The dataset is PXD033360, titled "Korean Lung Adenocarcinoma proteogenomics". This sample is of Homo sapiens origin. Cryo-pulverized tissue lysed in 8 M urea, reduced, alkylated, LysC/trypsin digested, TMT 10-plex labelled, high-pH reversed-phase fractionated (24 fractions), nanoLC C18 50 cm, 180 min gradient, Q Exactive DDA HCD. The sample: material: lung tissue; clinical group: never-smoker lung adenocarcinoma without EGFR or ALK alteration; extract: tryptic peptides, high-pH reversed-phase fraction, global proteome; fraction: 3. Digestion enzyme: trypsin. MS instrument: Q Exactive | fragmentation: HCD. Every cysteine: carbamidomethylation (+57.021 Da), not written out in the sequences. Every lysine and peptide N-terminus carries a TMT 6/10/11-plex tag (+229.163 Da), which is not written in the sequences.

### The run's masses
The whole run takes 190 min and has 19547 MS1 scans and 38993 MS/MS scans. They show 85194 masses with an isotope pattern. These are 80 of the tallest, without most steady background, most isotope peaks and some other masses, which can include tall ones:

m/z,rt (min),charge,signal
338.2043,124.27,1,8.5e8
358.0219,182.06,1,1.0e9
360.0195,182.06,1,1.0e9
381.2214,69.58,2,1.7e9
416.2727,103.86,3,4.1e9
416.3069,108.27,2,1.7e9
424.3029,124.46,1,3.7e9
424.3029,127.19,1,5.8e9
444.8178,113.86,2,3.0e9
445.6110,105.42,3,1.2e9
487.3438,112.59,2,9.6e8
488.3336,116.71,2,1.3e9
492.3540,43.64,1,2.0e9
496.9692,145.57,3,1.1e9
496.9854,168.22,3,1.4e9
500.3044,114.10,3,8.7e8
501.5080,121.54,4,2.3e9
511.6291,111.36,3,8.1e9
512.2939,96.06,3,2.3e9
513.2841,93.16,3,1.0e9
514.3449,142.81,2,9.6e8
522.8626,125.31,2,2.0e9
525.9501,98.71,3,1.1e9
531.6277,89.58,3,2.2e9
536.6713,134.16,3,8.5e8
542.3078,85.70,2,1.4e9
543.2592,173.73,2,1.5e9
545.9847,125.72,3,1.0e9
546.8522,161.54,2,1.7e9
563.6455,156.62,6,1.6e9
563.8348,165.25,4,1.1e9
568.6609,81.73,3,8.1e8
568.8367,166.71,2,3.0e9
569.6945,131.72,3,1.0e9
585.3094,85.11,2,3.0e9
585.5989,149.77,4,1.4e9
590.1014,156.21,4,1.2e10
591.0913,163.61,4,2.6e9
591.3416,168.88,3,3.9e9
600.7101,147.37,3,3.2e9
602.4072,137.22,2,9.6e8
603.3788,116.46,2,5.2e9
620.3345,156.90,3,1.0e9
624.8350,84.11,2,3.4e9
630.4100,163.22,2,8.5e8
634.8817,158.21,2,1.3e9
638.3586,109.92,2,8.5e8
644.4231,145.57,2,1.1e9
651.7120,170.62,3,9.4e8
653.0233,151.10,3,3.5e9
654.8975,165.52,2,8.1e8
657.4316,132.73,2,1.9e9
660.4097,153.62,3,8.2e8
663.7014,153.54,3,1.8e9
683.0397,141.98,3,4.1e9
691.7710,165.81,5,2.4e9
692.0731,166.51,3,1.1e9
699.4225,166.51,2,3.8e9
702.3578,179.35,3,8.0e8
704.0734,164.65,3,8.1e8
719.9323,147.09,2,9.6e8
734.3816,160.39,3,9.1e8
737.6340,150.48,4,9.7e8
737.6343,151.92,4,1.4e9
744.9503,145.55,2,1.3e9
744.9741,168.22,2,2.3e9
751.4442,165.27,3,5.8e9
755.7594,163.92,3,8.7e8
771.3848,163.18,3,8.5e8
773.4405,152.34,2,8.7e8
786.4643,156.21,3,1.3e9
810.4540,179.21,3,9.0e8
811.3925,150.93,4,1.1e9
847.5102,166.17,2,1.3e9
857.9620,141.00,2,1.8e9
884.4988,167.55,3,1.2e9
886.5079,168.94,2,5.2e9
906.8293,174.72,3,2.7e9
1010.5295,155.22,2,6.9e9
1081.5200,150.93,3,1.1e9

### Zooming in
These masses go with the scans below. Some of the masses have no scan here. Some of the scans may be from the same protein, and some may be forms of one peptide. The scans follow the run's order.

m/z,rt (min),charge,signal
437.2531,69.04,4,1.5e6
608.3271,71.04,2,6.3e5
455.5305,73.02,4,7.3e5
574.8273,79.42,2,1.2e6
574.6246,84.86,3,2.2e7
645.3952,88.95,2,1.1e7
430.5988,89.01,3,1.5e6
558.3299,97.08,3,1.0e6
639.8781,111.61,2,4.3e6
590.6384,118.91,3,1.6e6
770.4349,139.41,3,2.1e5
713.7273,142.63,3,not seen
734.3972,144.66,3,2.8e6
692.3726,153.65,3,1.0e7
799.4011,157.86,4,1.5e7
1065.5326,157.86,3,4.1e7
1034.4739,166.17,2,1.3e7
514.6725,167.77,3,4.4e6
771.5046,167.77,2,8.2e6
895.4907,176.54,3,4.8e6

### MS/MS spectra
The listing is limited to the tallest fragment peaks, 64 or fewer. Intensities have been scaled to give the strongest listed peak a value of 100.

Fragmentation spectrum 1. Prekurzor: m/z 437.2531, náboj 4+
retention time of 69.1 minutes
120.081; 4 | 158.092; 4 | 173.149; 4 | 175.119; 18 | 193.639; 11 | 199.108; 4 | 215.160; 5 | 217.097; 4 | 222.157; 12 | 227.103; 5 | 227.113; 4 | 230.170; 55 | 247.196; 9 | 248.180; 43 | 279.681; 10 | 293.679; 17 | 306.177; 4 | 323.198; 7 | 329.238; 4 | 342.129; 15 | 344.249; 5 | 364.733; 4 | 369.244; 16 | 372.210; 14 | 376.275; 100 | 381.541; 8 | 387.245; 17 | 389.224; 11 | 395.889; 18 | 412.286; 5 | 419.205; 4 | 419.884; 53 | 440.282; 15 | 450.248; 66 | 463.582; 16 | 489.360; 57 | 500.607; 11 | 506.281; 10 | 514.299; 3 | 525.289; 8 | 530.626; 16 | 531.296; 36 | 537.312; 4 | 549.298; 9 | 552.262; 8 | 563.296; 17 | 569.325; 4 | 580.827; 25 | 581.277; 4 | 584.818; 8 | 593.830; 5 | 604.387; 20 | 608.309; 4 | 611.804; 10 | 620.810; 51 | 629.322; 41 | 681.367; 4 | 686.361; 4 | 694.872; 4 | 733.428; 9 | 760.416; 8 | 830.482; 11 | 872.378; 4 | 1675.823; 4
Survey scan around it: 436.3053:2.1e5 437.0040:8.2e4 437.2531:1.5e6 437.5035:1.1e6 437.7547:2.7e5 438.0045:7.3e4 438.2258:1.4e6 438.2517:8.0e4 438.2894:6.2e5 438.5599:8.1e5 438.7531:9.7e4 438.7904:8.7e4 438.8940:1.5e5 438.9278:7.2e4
Peptide matches:
1. RAESSRPEDIK 99%
Source protein: Protein FAM13A (FAM13A, O94988)
Identified fragments: 193.639 is b(1)++, 199.108 is int(PE-CO), 227.103 is int(PE), 230.170 is cleaved tag, 293.679 is b(3)++, 306.177 is b(6)+++, 342.129 is int(PED), 376.275 is y(1), 381.541 is b(8)+++, 419.884 is b(9)+++, 440.282 is b(2)-NH3, 450.248 is b(6)-NH3++, 489.360 is y(2), 537.312 is y(7)++, 563.296 is b(8)-NH3++, 569.325 is b(3)-NH3, 580.827 is y(8)++, 604.387 is y(3), 620.810 is b(9)-NH3++, 629.322 is b(9)++, 733.428 is y(4), 760.416 is b(5), 830.482 is y(5)

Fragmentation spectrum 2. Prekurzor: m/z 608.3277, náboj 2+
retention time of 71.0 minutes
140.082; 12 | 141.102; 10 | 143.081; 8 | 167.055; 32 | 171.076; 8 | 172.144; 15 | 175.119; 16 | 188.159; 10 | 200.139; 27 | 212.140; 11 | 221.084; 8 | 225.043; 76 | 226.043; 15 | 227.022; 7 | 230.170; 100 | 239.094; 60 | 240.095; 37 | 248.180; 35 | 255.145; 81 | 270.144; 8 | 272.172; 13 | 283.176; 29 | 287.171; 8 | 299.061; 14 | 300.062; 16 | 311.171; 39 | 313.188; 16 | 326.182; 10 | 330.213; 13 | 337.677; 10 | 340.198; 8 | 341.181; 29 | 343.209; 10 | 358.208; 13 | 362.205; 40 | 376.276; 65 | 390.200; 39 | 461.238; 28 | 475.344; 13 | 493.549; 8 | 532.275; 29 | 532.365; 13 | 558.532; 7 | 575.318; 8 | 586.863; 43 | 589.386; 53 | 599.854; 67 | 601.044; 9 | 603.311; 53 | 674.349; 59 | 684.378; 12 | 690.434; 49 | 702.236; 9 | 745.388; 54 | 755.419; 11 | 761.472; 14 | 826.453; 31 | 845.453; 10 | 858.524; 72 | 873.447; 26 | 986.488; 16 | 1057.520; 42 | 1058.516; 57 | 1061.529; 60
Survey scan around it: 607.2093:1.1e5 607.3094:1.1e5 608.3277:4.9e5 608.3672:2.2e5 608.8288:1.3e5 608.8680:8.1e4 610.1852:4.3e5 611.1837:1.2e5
Peptide matches:
1. CAAAAAQAPR 99%
Source protein: Zinc finger protein 574 (ZNF574, Q6ZN55)
Identified fragments: 175.119 is y(1), 230.170 is cleaved tag, 255.145 is y(2)-NH3, 272.172 is y(2), 326.182 is y(3)-NH3, 343.209 is y(3), 362.205 is a(1), 390.200 is b(1), 461.238 is b(2), 532.275 is b(3), 575.318 is a(4), 603.311 is b(4), 674.349 is b(5), 684.378 is y(7), 745.388 is b(6), 755.419 is y(8), 826.453 is y(9), 845.453 is a(7), 873.447 is b(7)

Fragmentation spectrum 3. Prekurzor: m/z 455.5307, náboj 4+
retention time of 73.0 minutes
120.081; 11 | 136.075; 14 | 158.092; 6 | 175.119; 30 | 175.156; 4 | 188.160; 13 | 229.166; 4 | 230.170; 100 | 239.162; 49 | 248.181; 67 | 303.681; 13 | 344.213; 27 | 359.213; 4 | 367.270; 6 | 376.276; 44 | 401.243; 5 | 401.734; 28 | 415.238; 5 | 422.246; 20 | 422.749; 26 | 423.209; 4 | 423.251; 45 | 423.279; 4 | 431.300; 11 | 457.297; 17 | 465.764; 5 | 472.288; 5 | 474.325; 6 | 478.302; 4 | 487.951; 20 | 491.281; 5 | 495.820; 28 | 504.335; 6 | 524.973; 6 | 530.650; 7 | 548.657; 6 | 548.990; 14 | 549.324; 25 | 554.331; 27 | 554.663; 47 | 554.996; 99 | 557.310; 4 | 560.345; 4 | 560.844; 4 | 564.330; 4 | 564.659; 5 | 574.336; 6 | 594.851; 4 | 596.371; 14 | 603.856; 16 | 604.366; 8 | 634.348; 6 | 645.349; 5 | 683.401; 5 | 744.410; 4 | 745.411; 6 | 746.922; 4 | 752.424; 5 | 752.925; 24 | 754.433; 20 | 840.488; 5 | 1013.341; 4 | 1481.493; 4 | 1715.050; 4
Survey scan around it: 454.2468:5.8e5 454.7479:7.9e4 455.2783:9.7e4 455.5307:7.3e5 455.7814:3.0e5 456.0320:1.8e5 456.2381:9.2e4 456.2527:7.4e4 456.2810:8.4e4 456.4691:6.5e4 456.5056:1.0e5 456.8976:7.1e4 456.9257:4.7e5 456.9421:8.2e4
Peptide matches:
1. NLRSEEQKK 99%
Source protein: Protein LYRIC (MTDH, Q86UE4)
Identified fragments: 230.170 is cleaved tag, 344.213 is b(1), 367.270 is y(2)++, 376.276 is y(1), 415.238 is b(5)++, 431.300 is y(3)++, 457.297 is b(2), 495.820 is y(4)++, 560.345 is y(5)++, 560.844 is y(5)++ M+1, 594.851 is y(6)-H2O++, 596.371 is b(3)-NH3, 603.856 is y(6)++, 683.401 is b(4)-NH3

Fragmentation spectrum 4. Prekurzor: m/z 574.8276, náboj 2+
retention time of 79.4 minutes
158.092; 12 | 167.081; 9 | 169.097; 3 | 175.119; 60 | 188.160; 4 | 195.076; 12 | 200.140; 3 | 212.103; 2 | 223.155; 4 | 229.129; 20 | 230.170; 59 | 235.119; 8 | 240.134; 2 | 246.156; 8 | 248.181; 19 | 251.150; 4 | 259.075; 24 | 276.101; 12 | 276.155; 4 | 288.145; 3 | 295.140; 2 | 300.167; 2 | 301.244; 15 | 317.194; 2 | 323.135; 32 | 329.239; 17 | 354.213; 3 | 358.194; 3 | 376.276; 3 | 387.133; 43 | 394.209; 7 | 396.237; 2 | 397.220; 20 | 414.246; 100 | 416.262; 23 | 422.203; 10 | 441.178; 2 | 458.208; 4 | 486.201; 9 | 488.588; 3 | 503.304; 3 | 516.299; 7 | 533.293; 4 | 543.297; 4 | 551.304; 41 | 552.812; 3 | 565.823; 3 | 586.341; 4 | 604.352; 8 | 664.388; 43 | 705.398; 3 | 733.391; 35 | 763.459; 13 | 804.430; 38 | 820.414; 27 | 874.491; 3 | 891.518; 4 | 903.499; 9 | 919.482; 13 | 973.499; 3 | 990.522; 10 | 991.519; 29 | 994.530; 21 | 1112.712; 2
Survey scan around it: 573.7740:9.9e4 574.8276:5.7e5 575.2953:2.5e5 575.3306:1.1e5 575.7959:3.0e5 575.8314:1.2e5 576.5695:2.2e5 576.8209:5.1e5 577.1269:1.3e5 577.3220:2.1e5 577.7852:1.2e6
Peptide matches:
1. VSSTEAVAR 99%
Source protein: Perforin-1 (PRF1, P14222)
Identified fragments: 158.092 is y(1)-NH3, 175.119 is y(1), 229.129 is y(2)-NH3, 230.170 is cleaved tag, 246.156 is y(2), 301.244 is a(1), 329.239 is b(1), 358.194 is y(7)-H2O++, 416.262 is y(4), 503.304 is b(3), 565.823 is precursor-H2O++, 586.341 is b(4)-H2O, 604.352 is b(4), 705.398 is a(5), 733.391 is b(5), 804.430 is b(6), 820.414 is y(8), 903.499 is b(7)

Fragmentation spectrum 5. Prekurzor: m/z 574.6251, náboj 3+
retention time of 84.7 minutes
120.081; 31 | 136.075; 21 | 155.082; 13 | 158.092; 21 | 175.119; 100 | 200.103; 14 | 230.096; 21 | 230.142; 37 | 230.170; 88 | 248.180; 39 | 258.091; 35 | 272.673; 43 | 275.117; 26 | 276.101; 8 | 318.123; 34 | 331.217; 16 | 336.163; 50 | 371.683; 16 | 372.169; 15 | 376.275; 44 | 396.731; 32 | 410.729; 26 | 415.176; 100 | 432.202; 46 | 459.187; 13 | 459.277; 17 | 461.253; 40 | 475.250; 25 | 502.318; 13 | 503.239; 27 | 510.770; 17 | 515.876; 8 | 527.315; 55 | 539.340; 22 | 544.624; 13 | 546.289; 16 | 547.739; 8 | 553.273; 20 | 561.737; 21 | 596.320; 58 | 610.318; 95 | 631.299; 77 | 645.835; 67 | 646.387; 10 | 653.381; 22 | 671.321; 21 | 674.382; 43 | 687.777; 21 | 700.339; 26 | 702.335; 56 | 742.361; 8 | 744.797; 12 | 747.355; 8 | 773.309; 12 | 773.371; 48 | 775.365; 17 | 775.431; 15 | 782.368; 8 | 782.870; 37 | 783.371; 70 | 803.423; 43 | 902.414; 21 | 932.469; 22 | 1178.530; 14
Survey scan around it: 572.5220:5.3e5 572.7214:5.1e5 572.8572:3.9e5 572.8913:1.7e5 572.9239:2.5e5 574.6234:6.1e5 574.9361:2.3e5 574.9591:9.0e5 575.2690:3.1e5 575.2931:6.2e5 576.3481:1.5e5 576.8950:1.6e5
Peptide matches:
1. TGRFEEAAGAAPCR 99%
Source protein: Transducin beta-like protein 2 (TBL2, Q9Y4P3)
Identified fragments: 120.081 is Imm-F, 158.092 is y(1)-NH3, 175.119 is y(1), 200.103 is int(AAG), 230.096 is int(PC-CO), 230.170 is cleaved tag, 258.091 is int(PC), 272.673 is b(3)++, 318.123 is y(2)-NH3, 331.217 is b(1), 410.729 is b(5)++, 415.176 is y(3)-NH3, 432.202 is y(3), 475.250 is b(6)++, 503.239 is y(4), 510.770 is b(7)++, 527.315 is b(3)-NH3, 546.289 is b(8)++, 610.318 is b(10)++, 631.299 is y(6), 645.835 is b(11)++, 674.382 is b(4)-NH3, 702.335 is y(7), 773.371 is y(8), 803.423 is b(5)-NH3, 902.414 is y(9), 932.469 is b(6)-NH3, 1178.530 is y(11)

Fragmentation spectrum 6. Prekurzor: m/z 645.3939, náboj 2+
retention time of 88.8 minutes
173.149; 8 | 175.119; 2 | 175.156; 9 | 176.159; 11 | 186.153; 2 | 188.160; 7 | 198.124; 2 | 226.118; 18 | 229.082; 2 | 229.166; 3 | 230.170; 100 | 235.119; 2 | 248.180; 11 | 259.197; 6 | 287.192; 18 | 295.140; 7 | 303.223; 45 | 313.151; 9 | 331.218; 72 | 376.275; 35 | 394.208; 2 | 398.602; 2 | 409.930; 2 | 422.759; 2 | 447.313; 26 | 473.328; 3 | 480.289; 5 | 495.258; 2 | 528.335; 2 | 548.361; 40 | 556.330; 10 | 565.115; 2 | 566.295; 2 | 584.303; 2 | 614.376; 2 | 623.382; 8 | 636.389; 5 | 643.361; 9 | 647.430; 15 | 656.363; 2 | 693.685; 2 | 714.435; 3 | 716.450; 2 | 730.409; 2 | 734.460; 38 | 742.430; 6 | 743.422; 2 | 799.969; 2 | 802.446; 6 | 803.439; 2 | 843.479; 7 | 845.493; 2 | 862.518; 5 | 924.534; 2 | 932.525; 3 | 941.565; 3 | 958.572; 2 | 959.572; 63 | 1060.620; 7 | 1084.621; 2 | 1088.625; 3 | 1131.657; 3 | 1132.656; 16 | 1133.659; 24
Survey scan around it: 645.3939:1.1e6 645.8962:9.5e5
Peptide matches:
1. TPQSVTAK 99%
Source protein: Protein LYRIC (MTDH, Q86UE4)
Identified fragments: 198.124 is int(PQ-CO), 226.118 is int(PQ), 230.170 is cleaved tag, 295.140 is int(PQS-H2O), 303.223 is a(1), 313.151 is int(PQS), 331.218 is b(1), 376.275 is y(1), 422.759 is y(6)-H2O++, 447.313 is y(2), 480.289 is y(7)++, 528.335 is a(3), 548.361 is y(3), 556.330 is b(3), 584.303 is int(PQSVTA), 636.389 is precursor-H2O++, 643.361 is b(4), 647.430 is y(4), 714.435 is a(5), 716.450 is y(5)-H2O, 734.460 is y(5), 742.430 is b(5), 843.479 is b(6), 845.493 is y(6)-NH3, 862.518 is y(6), 941.565 is y(7)-H2O, 959.572 is y(7)

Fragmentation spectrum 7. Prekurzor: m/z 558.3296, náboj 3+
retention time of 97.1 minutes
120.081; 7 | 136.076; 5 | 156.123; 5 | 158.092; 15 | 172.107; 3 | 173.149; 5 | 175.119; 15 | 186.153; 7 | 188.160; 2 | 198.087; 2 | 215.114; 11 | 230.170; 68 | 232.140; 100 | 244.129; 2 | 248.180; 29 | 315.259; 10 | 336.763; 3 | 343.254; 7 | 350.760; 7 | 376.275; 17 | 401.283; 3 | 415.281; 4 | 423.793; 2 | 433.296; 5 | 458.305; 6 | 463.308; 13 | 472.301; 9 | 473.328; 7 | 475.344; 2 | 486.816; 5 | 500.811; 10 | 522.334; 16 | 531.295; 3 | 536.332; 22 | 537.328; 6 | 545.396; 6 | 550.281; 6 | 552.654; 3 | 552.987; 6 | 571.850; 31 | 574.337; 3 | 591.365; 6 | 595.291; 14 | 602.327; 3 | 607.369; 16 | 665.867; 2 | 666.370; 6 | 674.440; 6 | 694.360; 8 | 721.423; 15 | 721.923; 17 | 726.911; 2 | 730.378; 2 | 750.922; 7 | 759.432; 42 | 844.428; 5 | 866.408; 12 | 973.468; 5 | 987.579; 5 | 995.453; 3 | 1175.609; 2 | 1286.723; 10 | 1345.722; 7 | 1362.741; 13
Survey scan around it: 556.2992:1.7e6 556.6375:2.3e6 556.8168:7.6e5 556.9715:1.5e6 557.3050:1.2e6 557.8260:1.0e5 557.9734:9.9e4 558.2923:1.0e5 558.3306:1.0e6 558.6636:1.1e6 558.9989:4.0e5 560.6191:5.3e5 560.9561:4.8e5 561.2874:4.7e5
Peptide matches:
1. IKENGAAALDGR 99%
Source protein: Synaptojanin-2-binding protein (SYNJ2BP, P57105)
Identified fragments: 158.092 is y(1)-NH3, 175.119 is y(1), 215.114 is y(2)-NH3, 230.170 is cleaved tag, 232.140 is y(2), 315.259 is a(1), 343.254 is b(1), 350.760 is b(2)++, 415.281 is b(3)++, 472.301 is b(4)++, 500.811 is b(5)++, 536.332 is b(6)++, 552.654 is precursor-NH3+++, 571.850 is b(7)++, 602.327 is y(6), 607.369 is b(8)++, 665.867 is y(11)++, 721.423 is b(10)++, 721.923 is b(10)++ M+1, 730.378 is y(8), 844.428 is y(9), 973.468 is y(10)

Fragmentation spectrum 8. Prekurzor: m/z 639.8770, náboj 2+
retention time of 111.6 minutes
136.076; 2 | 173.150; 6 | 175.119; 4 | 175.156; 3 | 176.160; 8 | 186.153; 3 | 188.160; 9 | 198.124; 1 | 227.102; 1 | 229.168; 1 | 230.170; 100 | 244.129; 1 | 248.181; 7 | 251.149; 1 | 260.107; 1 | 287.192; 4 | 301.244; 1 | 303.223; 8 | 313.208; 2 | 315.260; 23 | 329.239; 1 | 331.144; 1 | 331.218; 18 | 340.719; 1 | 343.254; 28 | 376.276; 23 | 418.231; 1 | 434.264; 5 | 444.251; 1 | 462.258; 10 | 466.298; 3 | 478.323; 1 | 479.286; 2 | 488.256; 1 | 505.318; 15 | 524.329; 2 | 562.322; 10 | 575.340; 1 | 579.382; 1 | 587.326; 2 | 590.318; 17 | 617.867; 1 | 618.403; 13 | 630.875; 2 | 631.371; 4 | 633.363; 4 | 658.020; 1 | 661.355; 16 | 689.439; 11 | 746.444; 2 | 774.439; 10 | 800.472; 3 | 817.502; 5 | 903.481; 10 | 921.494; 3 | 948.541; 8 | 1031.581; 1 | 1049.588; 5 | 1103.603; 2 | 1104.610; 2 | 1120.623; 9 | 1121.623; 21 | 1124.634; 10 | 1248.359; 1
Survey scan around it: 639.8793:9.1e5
Peptide matches:
1. TMQALEK 99%
Source protein: Glutamine and serine-rich protein 1 (QSER1, Q2KHR3) (or a close relative)
Identified fragments: 230.170 is cleaved tag, 303.223 is a(1), 331.144 is int(MQA), 331.218 is b(1), 376.276 is y(1), 434.264 is a(2), 444.251 is b(2)-H2O, 462.258 is b(2), 505.318 is y(2), 562.322 is a(3), 590.318 is b(3), 618.403 is y(3), 630.875 is precursor-H2O++, 631.371 is precursor-NH3++, 633.363 is a(4), 661.355 is b(4), 689.439 is y(4), 746.444 is a(5), 774.439 is b(5), 800.472 is y(5)-NH3, 817.502 is y(5), 903.481 is b(6), 948.541 is y(6)

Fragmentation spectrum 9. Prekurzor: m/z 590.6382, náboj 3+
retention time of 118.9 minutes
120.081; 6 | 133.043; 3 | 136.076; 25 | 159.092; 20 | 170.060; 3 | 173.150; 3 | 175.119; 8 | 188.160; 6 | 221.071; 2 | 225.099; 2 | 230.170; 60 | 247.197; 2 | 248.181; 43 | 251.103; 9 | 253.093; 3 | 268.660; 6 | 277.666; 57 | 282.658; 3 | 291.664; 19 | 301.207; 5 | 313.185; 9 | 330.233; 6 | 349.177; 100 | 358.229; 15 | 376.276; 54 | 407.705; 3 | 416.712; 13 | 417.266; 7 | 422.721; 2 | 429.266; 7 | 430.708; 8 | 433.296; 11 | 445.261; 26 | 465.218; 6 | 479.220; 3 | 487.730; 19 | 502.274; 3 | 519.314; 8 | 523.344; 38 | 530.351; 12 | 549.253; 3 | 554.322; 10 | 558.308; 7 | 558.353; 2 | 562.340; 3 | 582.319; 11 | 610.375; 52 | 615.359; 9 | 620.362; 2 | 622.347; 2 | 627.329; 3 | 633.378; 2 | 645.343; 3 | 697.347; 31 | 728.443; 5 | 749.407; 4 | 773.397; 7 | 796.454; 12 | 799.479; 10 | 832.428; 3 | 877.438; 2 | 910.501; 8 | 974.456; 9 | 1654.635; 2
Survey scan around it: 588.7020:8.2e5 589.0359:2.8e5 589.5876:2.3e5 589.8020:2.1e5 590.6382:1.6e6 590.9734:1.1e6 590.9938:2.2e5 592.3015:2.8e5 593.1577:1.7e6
Peptide matches:
1. QSHDYNWSFK 99%
Source protein: Serine palmitoyltransferase 2 (SPTLC2, O15270)
Identified fragments: 120.081 is Imm-F, 136.076 is Imm-Y, 159.092 is Imm-W, 225.099 is int(SH), 230.170 is cleaved tag, 253.093 is int(HD), 282.658 is b(3)-H2O++, 291.664 is b(3)++, 330.233 is a(1), 349.177 is b(4)++, 358.229 is b(1), 376.276 is y(1), 417.266 is a(2), 430.708 is b(5)++, 445.261 is b(2), 479.220 is b(6)-NH3++, 487.730 is b(6)++, 523.344 is y(2), 554.322 is a(3), 582.319 is b(3), 610.375 is y(3), 697.347 is b(4), 796.454 is y(4), 910.501 is y(5), 974.456 is b(6)

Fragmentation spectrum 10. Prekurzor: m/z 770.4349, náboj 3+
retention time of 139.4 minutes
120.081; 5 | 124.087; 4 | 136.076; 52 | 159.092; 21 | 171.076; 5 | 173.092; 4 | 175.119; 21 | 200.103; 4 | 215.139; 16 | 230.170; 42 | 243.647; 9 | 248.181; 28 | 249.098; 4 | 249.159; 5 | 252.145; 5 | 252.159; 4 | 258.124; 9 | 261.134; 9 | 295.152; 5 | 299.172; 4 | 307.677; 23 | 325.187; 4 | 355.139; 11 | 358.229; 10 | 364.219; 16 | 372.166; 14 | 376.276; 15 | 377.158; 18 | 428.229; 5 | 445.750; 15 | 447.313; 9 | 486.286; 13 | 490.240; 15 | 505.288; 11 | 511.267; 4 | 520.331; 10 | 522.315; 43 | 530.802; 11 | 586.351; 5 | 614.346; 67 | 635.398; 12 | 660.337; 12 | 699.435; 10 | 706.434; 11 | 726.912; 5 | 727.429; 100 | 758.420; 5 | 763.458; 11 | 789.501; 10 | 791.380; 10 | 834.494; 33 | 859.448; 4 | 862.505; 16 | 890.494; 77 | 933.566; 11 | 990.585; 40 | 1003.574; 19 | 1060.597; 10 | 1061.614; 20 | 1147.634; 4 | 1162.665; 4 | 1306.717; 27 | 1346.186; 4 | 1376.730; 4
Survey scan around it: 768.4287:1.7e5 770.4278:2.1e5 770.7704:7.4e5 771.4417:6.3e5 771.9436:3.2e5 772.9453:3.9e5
Peptide matches:
1. QQQLYIGSTAGVAQLPLHR 99%
Source protein: Semaphorin-3A (SEMA3A, Q14563)
Identified fragments: 136.076 is Imm-Y, 173.092 is int(TA), 175.119 is y(1), 200.103 is int(AQ), 230.170 is cleaved tag, 295.152 is y(2)-NH3, 299.172 is int(VAQ), 358.229 is b(1), 486.286 is b(2), 505.288 is y(4)-NH3, 522.315 is y(4), 586.351 is a(3), 614.346 is b(3), 635.398 is y(5), 699.435 is a(4), 727.429 is b(4), 763.458 is y(6), 834.494 is y(7), 890.494 is b(5), 933.566 is y(8), 990.585 is y(9), 1003.574 is b(6), 1060.597 is b(7), 1061.614 is y(10), 1147.634 is b(8), 1162.665 is y(11), 1306.717 is y(13), 1376.730 is b(11)

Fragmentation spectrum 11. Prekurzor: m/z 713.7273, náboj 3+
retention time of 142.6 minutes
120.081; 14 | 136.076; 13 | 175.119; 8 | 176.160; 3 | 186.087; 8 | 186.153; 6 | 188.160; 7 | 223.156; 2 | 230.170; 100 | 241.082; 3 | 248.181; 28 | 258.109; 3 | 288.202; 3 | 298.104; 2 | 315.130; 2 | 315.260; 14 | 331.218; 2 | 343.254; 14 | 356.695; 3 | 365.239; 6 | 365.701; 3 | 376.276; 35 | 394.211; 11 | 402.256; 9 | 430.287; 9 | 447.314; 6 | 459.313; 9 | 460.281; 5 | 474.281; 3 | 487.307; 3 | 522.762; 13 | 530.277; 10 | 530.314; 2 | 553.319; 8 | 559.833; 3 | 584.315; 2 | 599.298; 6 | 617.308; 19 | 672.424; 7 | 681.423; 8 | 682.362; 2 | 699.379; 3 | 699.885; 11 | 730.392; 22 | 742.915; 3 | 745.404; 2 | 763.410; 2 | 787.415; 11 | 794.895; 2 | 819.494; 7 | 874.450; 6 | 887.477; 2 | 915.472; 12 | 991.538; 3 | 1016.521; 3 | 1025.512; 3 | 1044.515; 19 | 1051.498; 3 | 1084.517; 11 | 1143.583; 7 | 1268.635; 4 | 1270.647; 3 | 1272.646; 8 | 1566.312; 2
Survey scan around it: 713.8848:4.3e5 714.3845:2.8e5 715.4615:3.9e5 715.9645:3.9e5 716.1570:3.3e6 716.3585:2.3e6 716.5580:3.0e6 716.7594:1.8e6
Peptide matches:
1. GQDSLGQEVLFNVM[Oxidation]K 90%
Source protein: EVI5-like protein (EVI5L, Q96CN4)
Identified fragments: 120.081 is Imm-F, 230.170 is cleaved tag, 315.130 is int(GQE), 376.276 is y(1), 459.313 is y(2)-CH4SO, 530.277 is b(3), 599.298 is b(4)-H2O, 617.308 is b(4), 672.424 is y(4)-CH4SO, 730.392 is b(5), 787.415 is b(6), 819.494 is y(5)-CH4SO, 887.477 is a(7), 915.472 is b(7), 1016.521 is a(8), 1044.515 is b(8), 1143.583 is b(9)

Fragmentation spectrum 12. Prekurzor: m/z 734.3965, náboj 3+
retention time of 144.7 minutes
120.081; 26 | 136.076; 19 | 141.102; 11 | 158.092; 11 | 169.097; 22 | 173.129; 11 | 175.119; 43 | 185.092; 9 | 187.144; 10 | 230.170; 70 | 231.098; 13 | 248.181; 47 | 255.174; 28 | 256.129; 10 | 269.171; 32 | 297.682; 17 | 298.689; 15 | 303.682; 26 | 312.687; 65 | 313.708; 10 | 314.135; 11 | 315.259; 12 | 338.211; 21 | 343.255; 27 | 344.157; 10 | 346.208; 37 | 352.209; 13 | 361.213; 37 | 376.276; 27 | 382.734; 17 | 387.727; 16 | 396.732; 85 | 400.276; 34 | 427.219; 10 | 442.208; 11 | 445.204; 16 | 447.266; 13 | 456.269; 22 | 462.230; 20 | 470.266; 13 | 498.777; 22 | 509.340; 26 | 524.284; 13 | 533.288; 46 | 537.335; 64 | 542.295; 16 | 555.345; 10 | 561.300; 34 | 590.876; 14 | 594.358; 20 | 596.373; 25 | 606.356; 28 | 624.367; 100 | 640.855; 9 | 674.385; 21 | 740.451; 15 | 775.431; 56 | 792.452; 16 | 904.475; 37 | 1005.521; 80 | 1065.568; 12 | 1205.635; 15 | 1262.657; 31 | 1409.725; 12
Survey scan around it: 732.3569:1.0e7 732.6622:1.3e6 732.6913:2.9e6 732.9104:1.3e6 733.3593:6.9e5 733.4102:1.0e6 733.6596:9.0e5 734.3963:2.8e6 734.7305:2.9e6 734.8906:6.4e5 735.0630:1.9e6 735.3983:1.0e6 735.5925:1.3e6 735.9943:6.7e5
Peptide matches:
1. LGHSPAFGSITETIVTGER 99%
Source protein: Leucine-rich repeat transmembrane protein FLRT3 (FLRT3, Q9NZU0)
Identified fragments: 120.081 is Imm-F, 141.102 is int(PA-CO), 158.092 is y(1)-NH3, 169.097 is int(PA), 175.119 is y(1), 185.092 is int(SP), 230.170 is cleaved tag, 231.098 is int(TE), 256.129 is int(SPA), 269.171 is b(3)++, 303.682 is b(4)-H2O++, 312.687 is b(4)++, 315.259 is a(1), 343.255 is b(1), 344.157 is y(3)-NH3, 352.209 is b(5)-H2O++, 361.213 is b(5)++, 387.727 is b(6)-H2O++, 396.732 is b(6)++, 400.276 is b(2), 445.204 is y(4)-NH3, 462.230 is y(4), 470.266 is b(7)++, 498.777 is b(8)++, 509.340 is a(3), 533.288 is b(9)-H2O++, 537.335 is b(3), 542.295 is b(9)++, 561.300 is y(5), 596.373 is a(4), 606.356 is b(4)-H2O, 624.367 is b(4), 674.385 is y(6), 775.431 is y(7), 792.452 is b(6), 904.475 is y(8), 1005.521 is y(9), 1065.568 is b(9)-H2O, 1205.635 is y(11), 1262.657 is y(12), 1409.725 is y(13)

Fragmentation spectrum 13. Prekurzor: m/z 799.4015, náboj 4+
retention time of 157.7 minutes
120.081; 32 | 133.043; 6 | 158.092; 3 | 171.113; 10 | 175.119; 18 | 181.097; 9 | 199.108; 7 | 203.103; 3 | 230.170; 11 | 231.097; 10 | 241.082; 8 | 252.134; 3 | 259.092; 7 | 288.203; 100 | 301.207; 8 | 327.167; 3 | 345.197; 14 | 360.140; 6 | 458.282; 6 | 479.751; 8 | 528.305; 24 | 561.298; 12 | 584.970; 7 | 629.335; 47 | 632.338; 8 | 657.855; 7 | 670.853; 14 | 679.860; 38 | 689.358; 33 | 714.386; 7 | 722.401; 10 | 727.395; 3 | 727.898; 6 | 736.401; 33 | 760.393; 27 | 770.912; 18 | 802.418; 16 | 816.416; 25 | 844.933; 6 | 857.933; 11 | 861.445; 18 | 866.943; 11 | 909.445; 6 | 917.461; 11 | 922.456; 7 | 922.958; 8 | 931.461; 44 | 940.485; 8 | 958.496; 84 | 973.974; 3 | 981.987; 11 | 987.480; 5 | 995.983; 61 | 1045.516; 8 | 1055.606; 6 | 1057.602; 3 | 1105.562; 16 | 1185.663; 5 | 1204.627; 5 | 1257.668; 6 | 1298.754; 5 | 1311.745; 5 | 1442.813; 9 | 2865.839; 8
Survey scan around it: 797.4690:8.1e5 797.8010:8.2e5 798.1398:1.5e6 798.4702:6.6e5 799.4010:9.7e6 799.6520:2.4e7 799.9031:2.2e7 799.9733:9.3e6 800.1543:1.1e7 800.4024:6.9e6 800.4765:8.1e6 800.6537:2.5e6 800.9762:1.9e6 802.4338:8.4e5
Peptide matches:
1. DLLNRVDSDTLCTEEVFPTAGAGTDLR 99%
Source protein: NADH-ubiquinone oxidoreductase 75 kDa subunit, mitochondrial (NDUFS1, P28331)
Identified fragments: 120.081 is Imm-F, 133.043 is Imm-C(cam), 158.092 is y(1)-NH3, 171.113 is int(PT-CO), 175.119 is y(1), 181.097 is int(PT-H2O), 199.108 is int(PT), 203.103 is int(TE-CO), 230.170 is cleaved tag, 231.097 is int(TE), 241.082 is int(EE-H2O), 259.092 is int(EE), 288.203 is y(2), 327.167 is int(PTAG), 345.197 is b(1), 360.140 is int(TEE), 458.282 is b(2), 479.751 is y(10)++, 528.305 is b(7)++, 561.298 is y(5), 629.335 is b(9)++, 632.338 is y(6), 670.853 is b(10)-H2O++, 679.860 is b(10)++, 689.358 is y(7), 727.395 is b(11)-H2O++, 736.401 is b(11)++, 760.393 is y(8), 816.416 is b(12)++, 857.933 is b(13)-H2O++, 861.445 is y(9), 866.943 is b(13)++, 922.456 is b(14)-H2O++, 922.958 is b(14)-H2O++ M+1, 931.461 is b(14)++, 940.485 is y(10)-H2O, 958.496 is y(10), 995.983 is b(15)++, 1045.516 is b(16)++, 1055.606 is b(7), 1105.562 is y(11), 1204.627 is y(12), 1257.668 is b(9)

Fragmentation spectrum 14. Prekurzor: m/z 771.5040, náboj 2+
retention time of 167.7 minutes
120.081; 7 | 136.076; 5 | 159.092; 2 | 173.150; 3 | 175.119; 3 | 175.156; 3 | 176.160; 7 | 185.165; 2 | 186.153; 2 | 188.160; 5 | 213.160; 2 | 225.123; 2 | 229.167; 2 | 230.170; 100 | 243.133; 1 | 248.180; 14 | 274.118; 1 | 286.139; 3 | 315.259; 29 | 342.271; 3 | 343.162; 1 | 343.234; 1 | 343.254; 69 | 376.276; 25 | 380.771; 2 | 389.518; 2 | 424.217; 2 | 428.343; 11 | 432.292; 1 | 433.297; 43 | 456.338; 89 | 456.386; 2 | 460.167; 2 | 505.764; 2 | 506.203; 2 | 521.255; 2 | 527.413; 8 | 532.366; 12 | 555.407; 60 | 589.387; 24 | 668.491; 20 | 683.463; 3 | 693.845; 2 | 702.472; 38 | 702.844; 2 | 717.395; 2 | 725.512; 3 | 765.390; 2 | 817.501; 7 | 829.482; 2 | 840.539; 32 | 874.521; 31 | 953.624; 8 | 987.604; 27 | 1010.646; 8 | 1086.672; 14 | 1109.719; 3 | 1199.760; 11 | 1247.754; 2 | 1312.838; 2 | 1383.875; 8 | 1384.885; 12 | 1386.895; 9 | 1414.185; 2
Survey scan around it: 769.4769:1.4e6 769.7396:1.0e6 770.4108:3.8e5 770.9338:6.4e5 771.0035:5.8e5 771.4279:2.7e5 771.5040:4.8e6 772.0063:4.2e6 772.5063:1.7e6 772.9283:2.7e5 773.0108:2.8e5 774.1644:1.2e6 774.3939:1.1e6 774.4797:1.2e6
Peptide matches:
1. LLVIGDLGVGK 99%
Source protein: Ras-related protein Rab-38 (RAB38, P57729)
Identified fragments: 185.165 is int(LV-CO), 213.160 is int(LV), 230.170 is cleaved tag, 286.139 is int(IGD), 315.259 is a(1), 343.162 is int(GDLG), 343.254 is b(1), 376.276 is y(1), 428.343 is a(2), 433.297 is y(2), 456.338 is b(2), 527.413 is a(3), 532.366 is y(3), 555.407 is b(3), 589.387 is y(4), 668.491 is b(4), 702.472 is y(5), 725.512 is b(5), 817.501 is y(6), 840.539 is b(6), 874.521 is y(7), 953.624 is b(7), 987.604 is y(8), 1010.646 is b(8), 1086.672 is y(9), 1109.719 is b(9), 1199.760 is y(10)

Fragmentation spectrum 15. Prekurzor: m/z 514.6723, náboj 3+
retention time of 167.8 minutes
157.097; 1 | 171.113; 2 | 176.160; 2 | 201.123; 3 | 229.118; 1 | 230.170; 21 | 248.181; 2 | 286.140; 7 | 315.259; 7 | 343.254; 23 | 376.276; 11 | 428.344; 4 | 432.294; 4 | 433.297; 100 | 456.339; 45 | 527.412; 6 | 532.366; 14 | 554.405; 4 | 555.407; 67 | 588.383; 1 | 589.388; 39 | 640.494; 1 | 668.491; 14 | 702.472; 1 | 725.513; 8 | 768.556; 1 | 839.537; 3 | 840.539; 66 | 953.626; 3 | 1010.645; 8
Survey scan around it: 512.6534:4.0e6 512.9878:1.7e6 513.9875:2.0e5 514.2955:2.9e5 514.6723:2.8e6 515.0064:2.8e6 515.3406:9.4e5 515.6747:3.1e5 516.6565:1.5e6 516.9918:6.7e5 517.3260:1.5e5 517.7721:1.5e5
The same neutral mass as scan 14, at another charge and at about the same time. Recurring here: that scan's b(6), b(7), b(8), y(1), y(2), y(3), y(4) and y(5).
Peptide matches:
1. LLVIGDLGVGK 99%
Source protein: Ras-related protein Rab-38 (RAB38, P57729)
Identified fragments: 157.097 is int(GV), 171.113 is int(IG), 201.123 is int(DL-CO), 229.118 is int(DL), 230.170 is cleaved tag, 286.140 is int(IGD), 315.259 is a(1), 343.254 is b(1), 376.276 is y(1), 428.344 is a(2), 433.297 is y(2), 456.339 is b(2), 527.412 is a(3), 532.366 is y(3), 555.407 is b(3), 589.388 is y(4), 640.494 is a(4), 668.491 is b(4), 702.472 is y(5), 725.513 is b(5), 840.539 is b(6), 953.626 is b(7), 1010.645 is b(8)

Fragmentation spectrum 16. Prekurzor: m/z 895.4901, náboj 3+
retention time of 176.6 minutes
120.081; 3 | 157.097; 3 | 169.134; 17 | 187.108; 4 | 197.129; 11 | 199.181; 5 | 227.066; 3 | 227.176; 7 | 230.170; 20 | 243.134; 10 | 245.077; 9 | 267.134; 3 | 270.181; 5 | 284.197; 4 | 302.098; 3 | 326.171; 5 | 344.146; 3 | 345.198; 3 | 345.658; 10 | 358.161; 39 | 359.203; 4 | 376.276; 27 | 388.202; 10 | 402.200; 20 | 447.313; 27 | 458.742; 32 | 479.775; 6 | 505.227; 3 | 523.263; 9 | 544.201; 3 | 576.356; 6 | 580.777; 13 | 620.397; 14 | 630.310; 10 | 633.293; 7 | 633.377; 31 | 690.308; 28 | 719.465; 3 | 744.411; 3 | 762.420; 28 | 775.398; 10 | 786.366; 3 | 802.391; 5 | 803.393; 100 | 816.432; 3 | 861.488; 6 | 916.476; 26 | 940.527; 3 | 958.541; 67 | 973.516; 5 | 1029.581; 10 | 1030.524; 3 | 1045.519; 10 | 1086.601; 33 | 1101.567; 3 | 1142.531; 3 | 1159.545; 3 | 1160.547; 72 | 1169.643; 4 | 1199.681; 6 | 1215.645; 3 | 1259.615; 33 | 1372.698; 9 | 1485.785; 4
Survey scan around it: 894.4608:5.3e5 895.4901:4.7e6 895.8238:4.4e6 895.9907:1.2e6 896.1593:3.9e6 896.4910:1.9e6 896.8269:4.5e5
Peptide matches:
1. DCQGIIEDVILLGAPVEGEAK 99%
Source protein: Transmembrane and coiled-coil domain-containing protein 4 (TMCO4, Q5TGY1)
Identified fragments: 169.134 is int(PV-CO), 197.129 is int(PV), 199.181 is int(II-CO), 227.066 is int(ED-H2O), 227.176 is int(II), 230.170 is cleaved tag, 243.134 is int(IE), 245.077 is int(ED), 284.197 is int(GII), 326.171 is int(PVE), 344.146 is int(EDV), 345.198 is b(1), 358.161 is int(IED), 376.276 is y(1), 447.313 is y(2), 479.775 is y(7)++, 505.227 is b(2), 576.356 is y(3), 633.293 is b(3), 633.377 is y(4), 690.308 is b(4), 744.411 is y(5)-H2O, 762.420 is y(5), 775.398 is a(5), 786.366 is b(5)-NH3, 803.393 is b(5), 861.488 is y(6), 916.476 is b(6), 940.527 is y(7)-H2O, 958.541 is y(7), 1029.581 is y(8), 1045.519 is b(7), 1086.601 is y(9), 1142.531 is b(8)-H2O, 1160.547 is b(8), 1199.681 is y(10), 1259.615 is b(9), 1372.698 is b(10), 1485.785 is b(11)

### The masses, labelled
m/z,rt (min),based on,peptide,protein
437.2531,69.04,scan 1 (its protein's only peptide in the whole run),RAESSRPEDIK,FAM13A (rests on one peptide)
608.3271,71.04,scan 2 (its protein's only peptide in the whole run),CAAAAAQAPR,ZNF574 (rests on one peptide)
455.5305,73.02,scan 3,NLRSEEQKK,MTDH
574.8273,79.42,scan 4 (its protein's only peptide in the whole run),VSSTEAVAR,PRF1 (rests on one peptide)
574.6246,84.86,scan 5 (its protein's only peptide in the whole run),TGRFEEAAGAAPCR,TBL2 (rests on one peptide)
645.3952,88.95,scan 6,TPQSVTAK,MTDH
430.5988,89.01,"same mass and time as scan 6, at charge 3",TPQSVTAK,MTDH
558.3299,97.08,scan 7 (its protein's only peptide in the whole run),IKENGAAALDGR,SYNJ2BP (rests on one peptide)
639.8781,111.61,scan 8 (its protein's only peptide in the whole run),TMQALEK,QSER1 (or a close relative) (rests on one peptide)
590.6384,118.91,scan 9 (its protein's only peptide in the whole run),QSHDYNWSFK,SPTLC2 (rests on one peptide)
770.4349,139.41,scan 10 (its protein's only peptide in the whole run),QQQLYIGSTAGVAQLPLHR,SEMA3A (rests on one peptide)
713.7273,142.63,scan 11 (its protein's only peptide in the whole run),GQDSLGQEVLFNVM[Oxidation]K,EVI5L (rests on one peptide)
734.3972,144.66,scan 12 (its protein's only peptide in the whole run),LGHSPAFGSITETIVTGER,FLRT3 (rests on one peptide)
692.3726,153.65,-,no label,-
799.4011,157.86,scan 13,DLLNRVDSDTLCTEEVFPTAGAGTDLR,NDUFS1
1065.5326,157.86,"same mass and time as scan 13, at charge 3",DLLNRVDSDTLCTEEVFPTAGAGTDLR,NDUFS1
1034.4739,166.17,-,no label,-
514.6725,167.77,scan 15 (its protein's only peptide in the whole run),LLVIGDLGVGK,RAB38 (rests on one peptide)
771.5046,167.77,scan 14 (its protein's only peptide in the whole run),LLVIGDLGVGK,RAB38 (rests on one peptide)
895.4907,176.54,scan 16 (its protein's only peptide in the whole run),DCQGIIEDVILLGAPVEGEAK,TMCO4 (rests on one peptide)

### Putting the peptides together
- Scans 3 and 6: 2 peptides of Protein LYRIC (MTDH, Q86UE4). These scans cover residues 108-116 and 143-150 of its 582 residues.